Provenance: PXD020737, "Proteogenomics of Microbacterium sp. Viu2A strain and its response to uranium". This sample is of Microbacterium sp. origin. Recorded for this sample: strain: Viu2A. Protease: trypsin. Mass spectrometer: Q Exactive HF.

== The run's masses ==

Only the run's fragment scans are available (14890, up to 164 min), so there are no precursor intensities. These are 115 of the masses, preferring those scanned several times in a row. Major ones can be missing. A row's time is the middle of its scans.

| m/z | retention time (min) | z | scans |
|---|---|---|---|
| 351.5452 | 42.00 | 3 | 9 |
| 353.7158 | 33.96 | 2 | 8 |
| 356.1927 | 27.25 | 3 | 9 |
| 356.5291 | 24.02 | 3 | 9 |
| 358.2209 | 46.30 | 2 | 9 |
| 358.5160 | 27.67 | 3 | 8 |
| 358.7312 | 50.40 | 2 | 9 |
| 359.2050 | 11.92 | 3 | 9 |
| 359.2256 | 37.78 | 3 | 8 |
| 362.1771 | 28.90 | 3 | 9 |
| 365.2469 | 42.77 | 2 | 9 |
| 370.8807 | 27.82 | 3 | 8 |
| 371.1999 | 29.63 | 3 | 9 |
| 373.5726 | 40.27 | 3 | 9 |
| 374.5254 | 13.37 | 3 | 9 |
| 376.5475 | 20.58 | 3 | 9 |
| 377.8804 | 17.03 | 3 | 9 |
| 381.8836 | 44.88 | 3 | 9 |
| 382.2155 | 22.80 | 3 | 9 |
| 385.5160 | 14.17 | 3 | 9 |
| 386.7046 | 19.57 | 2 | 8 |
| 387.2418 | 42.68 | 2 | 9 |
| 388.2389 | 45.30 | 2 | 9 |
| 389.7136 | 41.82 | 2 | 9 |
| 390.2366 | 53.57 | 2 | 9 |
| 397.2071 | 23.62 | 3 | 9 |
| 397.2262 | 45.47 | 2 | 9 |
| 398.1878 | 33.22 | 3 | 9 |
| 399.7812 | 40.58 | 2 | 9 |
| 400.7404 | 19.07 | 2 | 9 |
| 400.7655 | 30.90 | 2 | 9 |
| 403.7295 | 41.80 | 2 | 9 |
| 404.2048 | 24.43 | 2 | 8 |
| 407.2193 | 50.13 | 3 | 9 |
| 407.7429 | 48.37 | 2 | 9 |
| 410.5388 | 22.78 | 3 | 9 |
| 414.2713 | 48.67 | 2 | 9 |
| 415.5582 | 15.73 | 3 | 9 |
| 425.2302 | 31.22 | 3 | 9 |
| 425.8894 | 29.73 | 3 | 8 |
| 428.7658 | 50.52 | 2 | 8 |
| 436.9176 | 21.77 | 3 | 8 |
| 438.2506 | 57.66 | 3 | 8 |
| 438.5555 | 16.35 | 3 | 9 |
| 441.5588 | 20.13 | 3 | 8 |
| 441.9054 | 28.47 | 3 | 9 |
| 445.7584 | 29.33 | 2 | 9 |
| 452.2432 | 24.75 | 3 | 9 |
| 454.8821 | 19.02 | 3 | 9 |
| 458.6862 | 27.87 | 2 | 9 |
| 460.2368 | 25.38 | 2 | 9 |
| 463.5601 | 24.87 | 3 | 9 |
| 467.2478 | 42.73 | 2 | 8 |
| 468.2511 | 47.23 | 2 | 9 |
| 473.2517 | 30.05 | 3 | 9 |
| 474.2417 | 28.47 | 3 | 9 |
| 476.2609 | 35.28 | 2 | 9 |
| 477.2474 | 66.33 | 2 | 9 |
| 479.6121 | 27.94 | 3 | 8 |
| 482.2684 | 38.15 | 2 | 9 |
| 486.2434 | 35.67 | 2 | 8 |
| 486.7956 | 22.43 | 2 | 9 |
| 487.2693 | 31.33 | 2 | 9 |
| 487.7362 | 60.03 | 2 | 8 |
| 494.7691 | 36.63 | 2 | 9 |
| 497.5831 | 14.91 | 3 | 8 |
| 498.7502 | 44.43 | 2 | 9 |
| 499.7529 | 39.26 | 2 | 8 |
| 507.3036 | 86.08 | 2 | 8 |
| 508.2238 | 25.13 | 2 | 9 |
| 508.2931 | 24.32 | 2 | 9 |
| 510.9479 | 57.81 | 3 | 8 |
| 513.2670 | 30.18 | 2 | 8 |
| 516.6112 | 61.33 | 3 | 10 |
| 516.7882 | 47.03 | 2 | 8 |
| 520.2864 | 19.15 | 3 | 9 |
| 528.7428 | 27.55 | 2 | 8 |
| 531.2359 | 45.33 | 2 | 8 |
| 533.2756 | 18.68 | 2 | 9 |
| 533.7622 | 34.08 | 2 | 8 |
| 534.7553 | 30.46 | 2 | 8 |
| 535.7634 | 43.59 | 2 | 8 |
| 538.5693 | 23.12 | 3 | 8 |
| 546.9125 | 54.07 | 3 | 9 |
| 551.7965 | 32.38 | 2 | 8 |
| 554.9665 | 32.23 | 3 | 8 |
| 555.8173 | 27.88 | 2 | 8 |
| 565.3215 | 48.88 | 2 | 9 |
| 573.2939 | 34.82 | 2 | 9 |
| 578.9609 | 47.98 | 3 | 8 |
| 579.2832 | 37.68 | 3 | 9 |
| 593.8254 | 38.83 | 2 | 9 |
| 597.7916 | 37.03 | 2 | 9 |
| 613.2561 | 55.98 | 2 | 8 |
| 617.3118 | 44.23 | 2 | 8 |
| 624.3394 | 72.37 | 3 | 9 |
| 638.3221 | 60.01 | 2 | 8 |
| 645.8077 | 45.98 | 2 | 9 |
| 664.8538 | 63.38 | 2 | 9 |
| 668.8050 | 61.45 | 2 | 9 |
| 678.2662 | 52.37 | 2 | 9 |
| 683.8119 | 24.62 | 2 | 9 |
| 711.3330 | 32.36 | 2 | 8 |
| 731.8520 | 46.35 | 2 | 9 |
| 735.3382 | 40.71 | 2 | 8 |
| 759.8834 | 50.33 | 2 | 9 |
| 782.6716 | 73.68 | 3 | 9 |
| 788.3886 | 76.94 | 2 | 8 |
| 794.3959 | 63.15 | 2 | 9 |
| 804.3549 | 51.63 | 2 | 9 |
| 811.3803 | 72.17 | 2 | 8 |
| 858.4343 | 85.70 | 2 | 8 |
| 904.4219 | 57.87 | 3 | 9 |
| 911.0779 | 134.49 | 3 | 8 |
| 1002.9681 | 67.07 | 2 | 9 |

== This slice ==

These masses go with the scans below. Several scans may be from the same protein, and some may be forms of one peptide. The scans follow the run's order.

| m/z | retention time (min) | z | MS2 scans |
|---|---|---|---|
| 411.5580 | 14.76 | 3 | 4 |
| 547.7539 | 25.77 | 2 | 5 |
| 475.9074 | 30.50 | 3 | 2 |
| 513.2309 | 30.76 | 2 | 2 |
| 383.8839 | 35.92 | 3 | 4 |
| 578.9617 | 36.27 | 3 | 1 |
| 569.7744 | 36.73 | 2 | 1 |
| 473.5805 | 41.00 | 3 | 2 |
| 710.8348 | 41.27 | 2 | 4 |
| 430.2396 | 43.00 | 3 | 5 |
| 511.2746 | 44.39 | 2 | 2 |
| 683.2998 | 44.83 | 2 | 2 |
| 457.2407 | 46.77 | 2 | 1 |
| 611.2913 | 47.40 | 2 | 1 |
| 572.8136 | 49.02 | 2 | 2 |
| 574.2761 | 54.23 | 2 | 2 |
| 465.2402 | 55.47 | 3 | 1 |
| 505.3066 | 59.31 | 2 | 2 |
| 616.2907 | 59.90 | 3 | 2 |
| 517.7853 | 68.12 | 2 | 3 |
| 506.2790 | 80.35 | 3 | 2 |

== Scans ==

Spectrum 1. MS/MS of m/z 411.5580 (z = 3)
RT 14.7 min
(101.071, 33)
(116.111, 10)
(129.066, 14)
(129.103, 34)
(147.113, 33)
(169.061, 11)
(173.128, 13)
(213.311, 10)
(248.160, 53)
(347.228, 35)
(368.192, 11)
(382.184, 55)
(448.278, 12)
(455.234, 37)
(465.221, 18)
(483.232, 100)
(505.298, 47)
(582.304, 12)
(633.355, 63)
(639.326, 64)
Marked peaks: {"internal-GA-CO": 101.071, "internal-GA": 129.066, "y1-H2O": 129.103, "y1": 147.113, "b2-H2O": 169.061, "y2": 248.160, "y3": 347.228, "b4-H2O": 382.184, "y4": 448.278, "b5-H2O": 483.232, "y5": 505.298, "b6-H2O": 582.304, "y7": 633.355, "b7-H2O": 639.326}
First choice: EGGRTVGAGTVTK
Conf.: near certain
Source protein: Elongation factor Tu (tuf, A0ACD4B3X4, Microbacterium maritypicum)

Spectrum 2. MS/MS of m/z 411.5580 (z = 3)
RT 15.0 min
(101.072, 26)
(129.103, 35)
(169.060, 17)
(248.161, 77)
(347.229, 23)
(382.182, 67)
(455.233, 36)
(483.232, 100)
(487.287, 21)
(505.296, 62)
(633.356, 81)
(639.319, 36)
The same precursor as scan 1 and at about the same time. Recurring here: scan 1's y2, y3, y5 and y7.
Marked peaks: {"y1-H2O": 129.103, "b2-H2O": 169.060, "y2": 248.161, "y3": 347.229, "b4-H2O": 382.182, "b5-H2O": 483.232, "y5-H2O": 487.287, "y5": 505.296, "y7": 633.356, "b7-H2O": 639.319}
First choice: EGGRTVGAGTVTK
Conf.: very likely
Source protein: Elongation factor Tu (tuf, A0ACD4B3X4, Microbacterium maritypicum)

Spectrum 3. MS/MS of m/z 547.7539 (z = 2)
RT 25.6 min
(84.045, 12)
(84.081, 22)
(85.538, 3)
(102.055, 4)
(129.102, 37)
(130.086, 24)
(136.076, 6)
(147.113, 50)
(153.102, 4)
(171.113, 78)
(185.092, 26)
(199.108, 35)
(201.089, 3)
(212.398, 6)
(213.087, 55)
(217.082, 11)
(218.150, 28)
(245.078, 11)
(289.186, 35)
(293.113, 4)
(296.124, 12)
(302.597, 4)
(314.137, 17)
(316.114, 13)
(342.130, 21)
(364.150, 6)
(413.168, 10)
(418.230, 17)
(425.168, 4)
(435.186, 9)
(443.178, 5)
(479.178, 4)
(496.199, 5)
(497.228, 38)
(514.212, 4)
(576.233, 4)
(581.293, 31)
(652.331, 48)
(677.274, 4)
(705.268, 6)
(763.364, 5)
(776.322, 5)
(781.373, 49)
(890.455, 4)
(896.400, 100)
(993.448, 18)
Marked peaks: {"immonium E-H2O": 84.045, "immonium K-NH3": 84.081, "immonium E": 102.055, "y1-H2O": 129.102, "y1-NH3": 130.086, "immonium Y": 136.076, "y1": 147.113, "a2": 171.113, "internal-PD-CO": 185.092, "b2": 199.108, "internal-EA": 201.089, "internal-PD": 213.087, "internal-DE-CO": 217.082, "y2": 218.150, "internal-DE": 245.078, "y3": 289.186, "internal-YE": 293.113, "b3-H2O": 296.124, "b3": 314.137, "internal-DEA": 316.114, "internal-PDE": 342.130, "internal-EAY": 364.150, "internal-PDEA": 413.168, "y4": 418.230, "b4-H2O": 425.168, "internal-AYEA": 435.186, "b4": 443.178, "internal-DEAY": 479.178, "b5-H2O": 496.199, "y9^2": 497.228, "b5": 514.212, "internal-PDEAY": 576.233, "y5": 581.293, "y6": 652.331, "b6": 677.274, "internal-PDEAYE": 705.268, "y7-H2O": 763.364, "y7": 781.373, "y8": 896.400, "y9": 993.448}
First choice: TPDEAYEAAK
Conf.: near certain
Source protein: Succinate--CoA ligase [ADP-forming] subunit beta (sucC, A0AAD3X1V0, Microbacterium maritypicum)

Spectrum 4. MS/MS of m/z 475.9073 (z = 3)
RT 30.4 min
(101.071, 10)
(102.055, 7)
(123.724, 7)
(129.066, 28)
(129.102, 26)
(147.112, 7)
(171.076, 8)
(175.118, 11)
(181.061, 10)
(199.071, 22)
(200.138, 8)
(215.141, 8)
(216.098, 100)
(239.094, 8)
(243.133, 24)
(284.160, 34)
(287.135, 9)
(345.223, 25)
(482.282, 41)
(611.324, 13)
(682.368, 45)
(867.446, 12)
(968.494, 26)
Marked peaks: {"immonium Q": 101.071, "immonium E": 102.055, "y1": 175.118, "b2-NH3": 199.071, "internal-IE-CO": 215.141, "b2": 216.098, "internal-IE": 243.133, "internal-TGQ": 287.135, "y3": 345.223, "y4": 482.282, "y5": 611.324, "y6": 682.368, "y8": 867.446, "y9": 968.494}
First choice: TNIETGQAEHGLR
Conf.: near certain
Source protein: DUF1684 domain-containing protein (PWF71_17405, A0AAJ5VB95, Microbacterium maritypicum)

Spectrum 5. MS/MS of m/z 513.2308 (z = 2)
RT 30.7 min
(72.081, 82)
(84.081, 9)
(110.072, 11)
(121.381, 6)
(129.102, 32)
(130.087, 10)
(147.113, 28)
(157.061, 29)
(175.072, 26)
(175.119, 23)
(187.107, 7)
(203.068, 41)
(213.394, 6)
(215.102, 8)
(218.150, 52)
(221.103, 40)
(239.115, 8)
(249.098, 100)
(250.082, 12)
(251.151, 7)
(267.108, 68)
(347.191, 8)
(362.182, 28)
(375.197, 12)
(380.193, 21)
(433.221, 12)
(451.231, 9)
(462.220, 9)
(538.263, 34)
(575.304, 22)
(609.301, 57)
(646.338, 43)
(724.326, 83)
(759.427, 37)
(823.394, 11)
Marked peaks: {"immonium V": 72.081, "a2": 175.072, "y1": 175.119, "b2": 203.068, "y3": 375.197, "y4": 538.263, "y5": 609.301, "y6": 724.326, "y7": 823.394}
First choice: SDVDAYAER
Conf.: near certain
Source protein: Dihydrolipoamide acetyltransferase component of pyruvate dehydrogenase complex (F6W70_08040, A0AAD3X6L9, Microbacterium maritypicum)
Likely also present: EHLAIDEAK, 2+, precursor 513.27. Ions: y1 147.113, y2 218.150, b2 267.108, y3 347.191, b3 380.193, b4 451.231, y4 462.220, y5 575.304, y6 646.338, y7 759.427

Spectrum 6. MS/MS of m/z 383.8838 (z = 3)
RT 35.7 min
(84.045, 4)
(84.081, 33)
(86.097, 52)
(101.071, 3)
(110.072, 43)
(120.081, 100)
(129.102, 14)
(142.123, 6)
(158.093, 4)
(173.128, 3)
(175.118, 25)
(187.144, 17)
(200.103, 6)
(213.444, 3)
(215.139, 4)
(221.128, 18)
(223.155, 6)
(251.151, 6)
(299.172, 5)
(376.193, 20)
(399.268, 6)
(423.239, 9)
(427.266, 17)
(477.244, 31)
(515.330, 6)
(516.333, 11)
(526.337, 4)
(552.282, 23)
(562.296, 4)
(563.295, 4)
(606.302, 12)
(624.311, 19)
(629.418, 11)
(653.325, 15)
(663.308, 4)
Marked peaks: {"immonium K-NH3": 84.081, "immonium F": 120.081, "y1-NH3": 158.093, "y1": 175.118, "internal-GAA": 200.103, "internal-VGAA": 299.172, "y3": 376.193, "b5": 427.266, "y4": 477.244, "b6": 526.337, "y5-H2O": 606.302, "y5": 624.311}
First choice: KVGAAVFTSNR
Conf.: near certain
Source protein: Arginine biosynthesis bifunctional protein ArgJ (argJ, A0AAJ6AQ81, Microbacterium maritypicum)

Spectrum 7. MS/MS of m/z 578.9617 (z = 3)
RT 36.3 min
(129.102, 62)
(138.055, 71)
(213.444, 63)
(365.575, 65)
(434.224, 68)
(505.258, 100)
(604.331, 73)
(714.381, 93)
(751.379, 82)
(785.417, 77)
Marked peaks: {"y1-H2O": 129.102, "y4": 434.224, "y5": 505.258, "y6": 604.331, "b6": 714.381, "y7": 751.379, "b7": 785.417}
First choice: VLRSEEAQAM(ox)VASEAK
Conf.: very likely
Source protein: 30S ribosomal protein S6 (rpsF, A0ACD4B662, Microbacterium maritypicum)

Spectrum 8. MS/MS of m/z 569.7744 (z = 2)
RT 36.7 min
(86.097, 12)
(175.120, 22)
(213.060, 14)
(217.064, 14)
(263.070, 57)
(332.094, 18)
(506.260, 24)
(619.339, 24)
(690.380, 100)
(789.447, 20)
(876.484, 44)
Marked peaks: {"immonium L/I": 86.097, "y1": 175.120, "b2": 263.070, "b3-H2O": 332.094, "y4": 506.260, "y5": 619.339, "y6": 690.380, "y7": 789.447, "y8": 876.484}
First choice: M(ox)DSVALTTER
Conf.: near certain
Source protein: GNAT family N-acetyltransferase (F6W70_04965, A0AAD3X623, Microbacterium maritypicum)

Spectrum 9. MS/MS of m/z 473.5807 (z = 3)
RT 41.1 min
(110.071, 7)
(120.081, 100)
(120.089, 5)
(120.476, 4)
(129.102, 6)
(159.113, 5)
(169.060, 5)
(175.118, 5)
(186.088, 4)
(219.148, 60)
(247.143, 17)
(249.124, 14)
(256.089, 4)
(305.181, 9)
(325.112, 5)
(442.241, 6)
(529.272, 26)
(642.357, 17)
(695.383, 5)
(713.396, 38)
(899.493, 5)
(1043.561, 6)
Marked peaks: {"immonium H": 110.071, "immonium F": 120.081, "y1-H2O": 129.102, "a2": 219.148, "b2": 247.143, "y3": 305.181, "y4": 442.241, "y5": 529.272, "y6": 642.357, "y7-H2O": 695.383, "y7": 713.396, "y9": 899.493}
First choice: VFEGSSVAISHTGK
Conf.: near certain
Source protein: Protein phosphatase 2C domain-containing protein (NMQ05_00160, A0ACD4B6I0, Microbacterium maritypicum)

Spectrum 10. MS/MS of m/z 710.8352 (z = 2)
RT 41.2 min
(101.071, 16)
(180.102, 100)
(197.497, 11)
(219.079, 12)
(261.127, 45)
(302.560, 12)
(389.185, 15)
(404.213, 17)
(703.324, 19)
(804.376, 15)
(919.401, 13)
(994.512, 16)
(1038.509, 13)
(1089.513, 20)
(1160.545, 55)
Marked peaks: {"internal-M(ox)A": 219.079, "b2": 261.127, "b4": 389.185, "y4": 404.213, "y7": 703.324, "y8": 804.376, "y9": 919.401, "y11": 1089.513, "y12": 1160.545}
First choice: IM(ox)AGLDTPSN(deam)GEAK
Conf.: near certain
Source protein: Energy-dependent translational throttle protein EttA (ettA, A0ACD4B1E5, Microbacterium maritypicum)

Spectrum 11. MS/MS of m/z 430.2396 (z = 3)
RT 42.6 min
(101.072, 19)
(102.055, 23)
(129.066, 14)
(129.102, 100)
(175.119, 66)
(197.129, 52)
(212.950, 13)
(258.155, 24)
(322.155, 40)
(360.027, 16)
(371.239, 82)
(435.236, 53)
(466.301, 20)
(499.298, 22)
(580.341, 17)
Marked peaks: {"a1": 101.072, "immonium E": 102.055, "y1": 175.119, "y2-CH4SO": 258.155, "y2": 322.155, "y3-CH4SO": 371.239, "y3": 435.236, "b4-NH3": 466.301, "y4-CH4SO": 499.298, "b5-NH3": 580.341}
First choice: QLKLNEQIM(ox)R
Conf.: very likely
Source protein: 30S ribosomal protein S6 (rpsF, A0ACD4B662, Microbacterium maritypicum)

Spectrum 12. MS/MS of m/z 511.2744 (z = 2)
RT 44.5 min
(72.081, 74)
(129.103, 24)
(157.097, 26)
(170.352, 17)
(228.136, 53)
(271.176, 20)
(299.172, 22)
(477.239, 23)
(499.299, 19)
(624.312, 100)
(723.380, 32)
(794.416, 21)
Relative to scan 6, this peptide measures about 128.10 Da lighter. Shared peaks include scan 6's y4 and y5. Moved by the same mass: scan 6's b5 to 299.172 (b4 here).
Marked peaks: {"immonium V": 72.081, "a2": 129.103, "b2": 157.097, "b3": 228.136, "a4": 271.176, "b4": 299.172, "y4": 477.239, "y5": 624.312, "y6": 723.380, "y7": 794.416}
First choice: VGAAVFTSNR
Conf.: near certain
Source protein: Arginine biosynthesis bifunctional protein ArgJ (argJ, A0AAJ6AQ81, Microbacterium maritypicum)

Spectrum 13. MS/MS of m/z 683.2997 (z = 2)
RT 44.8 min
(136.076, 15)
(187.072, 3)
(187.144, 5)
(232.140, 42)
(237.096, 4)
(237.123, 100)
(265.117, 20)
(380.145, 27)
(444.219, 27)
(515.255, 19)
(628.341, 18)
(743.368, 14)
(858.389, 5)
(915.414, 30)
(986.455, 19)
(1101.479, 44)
Marked peaks: {"immonium Y": 136.076, "internal-DA": 187.072, "y2": 232.140, "a2": 237.123, "b2": 265.117, "b3": 380.145, "y4": 444.219, "y5": 515.255, "y6": 628.341, "y7": 743.368, "y8": 858.389, "y9": 915.414, "y10": 986.455, "y11": 1101.479}
First choice: TYDAGDDLAPDGR
Conf.: near certain
Source protein: Acetolactate synthase I/II/III large subunit (ilvB, A0A4Y4B804, Microbacterium maritypicum)

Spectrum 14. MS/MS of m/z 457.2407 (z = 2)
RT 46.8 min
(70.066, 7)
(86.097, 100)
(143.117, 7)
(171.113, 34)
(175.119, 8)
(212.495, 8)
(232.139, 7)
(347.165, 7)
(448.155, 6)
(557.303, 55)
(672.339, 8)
Marked peaks: {"immonium P": 70.066, "immonium L/I": 86.097, "a2": 143.117, "b2": 171.113, "y1": 175.119, "y3": 347.165, "y5": 557.303, "y6": 672.339}
First choice: LGADPLGDR
Conf.: near certain
Source protein: Sugar kinase (PWF71_12175, A0AAJ5SFG2, Microbacterium maritypicum)

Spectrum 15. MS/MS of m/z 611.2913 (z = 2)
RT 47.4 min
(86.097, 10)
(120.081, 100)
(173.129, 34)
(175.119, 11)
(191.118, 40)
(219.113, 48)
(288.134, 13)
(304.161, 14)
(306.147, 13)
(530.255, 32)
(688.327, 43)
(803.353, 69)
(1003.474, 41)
Marked peaks: {"immonium L/I": 86.097, "immonium F": 120.081, "y1": 175.119, "a2": 191.118, "b2": 219.113, "b3-H2O": 288.134, "y2": 304.161, "b3": 306.147, "y4": 530.255, "y6": 688.327, "y7": 803.353, "y9": 1003.474}
First choice: FASIDSAPEER
Conf.: near certain
Source protein: Elongation factor Tu (tuf, A0ACD4B3X4, Microbacterium maritypicum)

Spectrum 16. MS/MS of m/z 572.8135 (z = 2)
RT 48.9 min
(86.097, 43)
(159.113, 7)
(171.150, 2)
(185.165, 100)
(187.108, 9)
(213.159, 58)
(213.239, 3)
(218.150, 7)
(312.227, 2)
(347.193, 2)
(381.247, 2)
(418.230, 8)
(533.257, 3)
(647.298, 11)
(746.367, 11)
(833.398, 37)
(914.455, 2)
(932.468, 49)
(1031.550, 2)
Marked peaks: {"immonium L/I": 86.097, "internal-VS-CO": 159.113, "a2": 185.165, "internal-VS": 187.108, "b2": 213.159, "y2": 218.150, "b3": 312.227, "y3": 347.193, "b4-H2O": 381.247, "y4": 418.230, "y5": 533.257, "y6": 647.298, "y7": 746.367, "y8": 833.398, "y9-H2O": 914.455, "y9": 932.468}
First choice: LVVSVNDAEAK
Conf.: near certain
Source protein: DUF3117 domain-containing protein (NMQ05_11755, A0ACD4B2Q2, Microbacterium maritypicum)

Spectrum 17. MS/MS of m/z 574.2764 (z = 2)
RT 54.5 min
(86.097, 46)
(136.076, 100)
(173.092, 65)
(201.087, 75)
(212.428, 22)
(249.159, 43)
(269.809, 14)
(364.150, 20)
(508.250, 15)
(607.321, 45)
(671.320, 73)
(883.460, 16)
Marked peaks: {"immonium L/I": 86.097, "immonium Y": 136.076, "a2": 173.092, "b2": 201.087, "b3": 364.150, "y4": 508.250, "y5-CH4SO": 607.321, "y5": 671.320}
First choice: AEYIYSM(ox)VR
Conf.: near certain
Source protein: Energy-dependent translational throttle protein EttA (ettA, A0ACD4B1E5, Microbacterium maritypicum)

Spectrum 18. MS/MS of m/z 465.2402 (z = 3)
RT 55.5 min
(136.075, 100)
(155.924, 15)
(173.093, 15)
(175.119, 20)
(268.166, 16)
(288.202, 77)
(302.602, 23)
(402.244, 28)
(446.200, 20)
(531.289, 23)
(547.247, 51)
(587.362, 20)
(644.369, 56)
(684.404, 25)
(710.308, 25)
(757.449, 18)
Marked peaks: {"immonium Y": 136.075, "y1": 175.119, "y2": 288.202, "b4": 446.200, "b5": 547.247, "y6": 684.404, "b6": 710.308}
First choice: SRSDTYPAIDIR
Conf.: near certain
Source protein: Fe-S cluster assembly protein SufB (MLI01_27390, A0A4Y4BBX2, Microbacterium maritypicum)

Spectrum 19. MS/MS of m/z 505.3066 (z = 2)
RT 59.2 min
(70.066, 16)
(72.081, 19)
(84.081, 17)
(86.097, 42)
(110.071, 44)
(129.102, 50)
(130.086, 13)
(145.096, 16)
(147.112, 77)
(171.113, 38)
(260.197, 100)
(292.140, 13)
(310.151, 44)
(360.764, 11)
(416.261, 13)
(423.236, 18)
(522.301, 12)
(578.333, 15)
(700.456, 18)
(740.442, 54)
Marked peaks: {"immonium V": 72.081, "immonium K-NH3": 84.081, "immonium L/I": 86.097, "immonium H": 110.071, "y1-H2O": 129.102, "y1-NH3": 130.086, "a2": 145.096, "y1": 147.112, "y2": 260.197, "b3-H2O": 292.140, "b3": 310.151, "b4": 423.236, "b5": 522.301, "y6": 700.456}
First choice: ATHLVIDLK
Conf.: near certain
Source protein: Arginine biosynthesis bifunctional protein ArgJ (argJ, A0AAJ6AQ81, Microbacterium maritypicum)

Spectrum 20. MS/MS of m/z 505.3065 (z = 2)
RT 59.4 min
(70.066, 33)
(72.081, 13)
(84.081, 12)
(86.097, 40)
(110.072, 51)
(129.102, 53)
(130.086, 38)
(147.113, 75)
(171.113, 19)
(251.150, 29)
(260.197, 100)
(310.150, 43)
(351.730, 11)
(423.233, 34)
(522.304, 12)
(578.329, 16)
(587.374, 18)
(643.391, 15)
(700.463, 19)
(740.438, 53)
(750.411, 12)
The same precursor as scan 19 and at about the same time. The peaks in common include that scan's b3, b4, b5, y1, y2 and y6.
Marked peaks: {"immonium V": 72.081, "immonium K-NH3": 84.081, "immonium L/I": 86.097, "immonium H": 110.072, "y1-H2O": 129.102, "y1-NH3": 130.086, "y1": 147.113, "internal-HL": 251.150, "y2": 260.197, "b3": 310.150, "b4": 423.233, "b5": 522.304, "y5": 587.374, "y6": 700.463, "b7": 750.411}
First choice: ATHLVIDLK
Conf.: near certain
Source protein: Arginine biosynthesis bifunctional protein ArgJ (argJ, A0AAJ6AQ81, Microbacterium maritypicum)

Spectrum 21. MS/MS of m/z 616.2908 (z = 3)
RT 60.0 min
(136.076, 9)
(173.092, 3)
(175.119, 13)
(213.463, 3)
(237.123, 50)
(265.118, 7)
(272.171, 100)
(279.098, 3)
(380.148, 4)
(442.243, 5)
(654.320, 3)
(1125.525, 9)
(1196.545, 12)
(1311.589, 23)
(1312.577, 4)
Marked peaks: {"immonium Y": 136.076, "y1": 175.119, "a2": 237.123, "b2": 265.118, "y2": 272.171, "internal-YD": 279.098, "b3": 380.148, "internal-DGRL": 442.243, "internal-PDGRLD": 654.320}
First choice: TYDAGDDLAPDGRLDPR
Conf.: very likely
Source protein: Acetolactate synthase I/II/III large subunit (ilvB, A0A4Y4B804, Microbacterium maritypicum)

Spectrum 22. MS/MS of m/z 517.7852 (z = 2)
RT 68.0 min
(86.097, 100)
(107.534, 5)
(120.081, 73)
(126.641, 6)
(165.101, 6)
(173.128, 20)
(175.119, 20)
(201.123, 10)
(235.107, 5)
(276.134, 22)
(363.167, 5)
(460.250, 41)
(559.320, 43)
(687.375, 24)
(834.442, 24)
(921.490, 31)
Marked peaks: {"immonium L/I": 86.097, "immonium F": 120.081, "a2": 173.128, "y1": 175.119, "b2": 201.123, "internal-SF": 235.107, "internal-FQ": 276.134, "internal-SFQ": 363.167, "y4": 460.250, "y5": 559.320, "y6": 687.375, "y7": 834.442, "y8": 921.490}
First choice: ISFQVGVER
Conf.: near certain
Source protein: Large ribosomal subunit protein bL19 (rplS, A0A4Y4B2M0, Microbacterium maritypicum)

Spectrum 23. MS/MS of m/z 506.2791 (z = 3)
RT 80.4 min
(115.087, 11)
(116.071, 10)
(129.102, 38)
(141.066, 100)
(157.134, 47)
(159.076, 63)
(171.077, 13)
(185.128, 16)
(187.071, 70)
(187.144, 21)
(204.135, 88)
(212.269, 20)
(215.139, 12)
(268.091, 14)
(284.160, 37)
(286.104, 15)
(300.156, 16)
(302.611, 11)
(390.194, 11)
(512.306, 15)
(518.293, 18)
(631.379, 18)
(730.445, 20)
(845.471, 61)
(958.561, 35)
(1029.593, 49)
Marked peaks: {"y1-H2O": 129.102, "internal-LA-CO": 157.134, "a2": 159.076, "internal-LA": 185.128, "b2": 187.071, "internal-TL-CO": 187.144, "y2": 204.135, "internal-TL": 215.139, "internal-ALD": 300.156, "y4": 390.194, "y5": 518.293, "y6": 631.379, "y7": 730.445, "y8": 845.471, "y9": 958.561, "y10": 1029.593}
First choice: ADSTLALDVLKADGK
Conf.: near certain
Source protein: Large ribosomal subunit protein uL4 (rplD, A0A4Y4B138, Microbacterium maritypicum)

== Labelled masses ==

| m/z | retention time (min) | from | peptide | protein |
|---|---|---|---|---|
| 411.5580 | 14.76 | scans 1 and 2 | EGGRTVGAGTVTK | tuf |
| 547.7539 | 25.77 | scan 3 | TPDEAYEAAK | sucC |
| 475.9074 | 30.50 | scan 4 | TNIETGQAEHGLR | DUF1684 domain-containing protein (A0AAJ5VB95) |
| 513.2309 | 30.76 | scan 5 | SDVDAYAER | Dihydrolipoamide acetyltransferase component of pyruvate dehydrogenase complex (A0AAD3X6L9) |
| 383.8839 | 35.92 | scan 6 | KVGAAVFTSNR | argJ |
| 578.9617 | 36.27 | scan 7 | VLRSEEAQAM(ox)VASEAK | rpsF |
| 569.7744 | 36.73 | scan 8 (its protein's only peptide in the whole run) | M(ox)DSVALTTER | GNAT family N-acetyltransferase (A0AAD3X623) (rests on one peptide) |
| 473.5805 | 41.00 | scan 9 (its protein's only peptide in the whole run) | VFEGSSVAISHTGK | Protein phosphatase 2C domain-containing protein (A0ACD4B6I0) (rests on one peptide) |
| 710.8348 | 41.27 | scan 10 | IM(ox)AGLDTPSN(deam)GEAK | ettA |
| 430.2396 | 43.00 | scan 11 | QLKLNEQIM(ox)R | rpsF |
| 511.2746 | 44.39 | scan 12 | VGAAVFTSNR | argJ |
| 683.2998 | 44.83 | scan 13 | TYDAGDDLAPDGR | ilvB |
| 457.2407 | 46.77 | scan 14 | LGADPLGDR | Sugar kinase (A0AAJ5SFG2) |
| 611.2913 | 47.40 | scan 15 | FASIDSAPEER | tuf |
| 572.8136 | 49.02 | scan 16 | LVVSVNDAEAK | DUF3117 domain-containing protein (A0ACD4B2Q2) |
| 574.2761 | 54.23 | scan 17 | AEYIYSM(ox)VR | ettA |
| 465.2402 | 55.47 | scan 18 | SRSDTYPAIDIR | Fe-S cluster assembly protein SufB (A0A4Y4BBX2) |
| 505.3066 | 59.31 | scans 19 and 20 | ATHLVIDLK | argJ |
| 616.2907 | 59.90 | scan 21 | TYDAGDDLAPDGRLDPR | ilvB |
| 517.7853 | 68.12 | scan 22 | ISFQVGVER | rplS |
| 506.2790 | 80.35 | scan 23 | ADSTLALDVLKADGK | rplD |

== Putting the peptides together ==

- Scans 1, 2 and 15: 2 peptides of Elongation factor Tu (tuf, A0ACD4B3X4, Microbacterium maritypicum). These scans cover residues 50-60 and 381-393 of its 396 residues.
- Scans 6, 12, 19 and 20: 3 peptides of Arginine biosynthesis bifunctional protein ArgJ (argJ, A0AAJ6AQ81, Microbacterium maritypicum). These scans cover residues 36-46 and 351-359 of its 385 residues.
- Scans 7 and 11: 2 peptides of 30S ribosomal protein S6 (rpsF, A0ACD4B662, Microbacterium maritypicum). These scans cover residues 79-88 and 91-106 of its 122 residues.
- Scans 10 and 17: 2 peptides of Energy-dependent translational throttle protein EttA (ettA, A0ACD4B1E5, Microbacterium maritypicum). These scans cover residues 2-10 and 50-63 of its 559 residues.
- Scans 13 and 21: 2 peptides of Acetolactate synthase I/II/III large subunit (ilvB, A0A4Y4B804, Microbacterium maritypicum). These scans cover residues 344-360 of its 549 residues.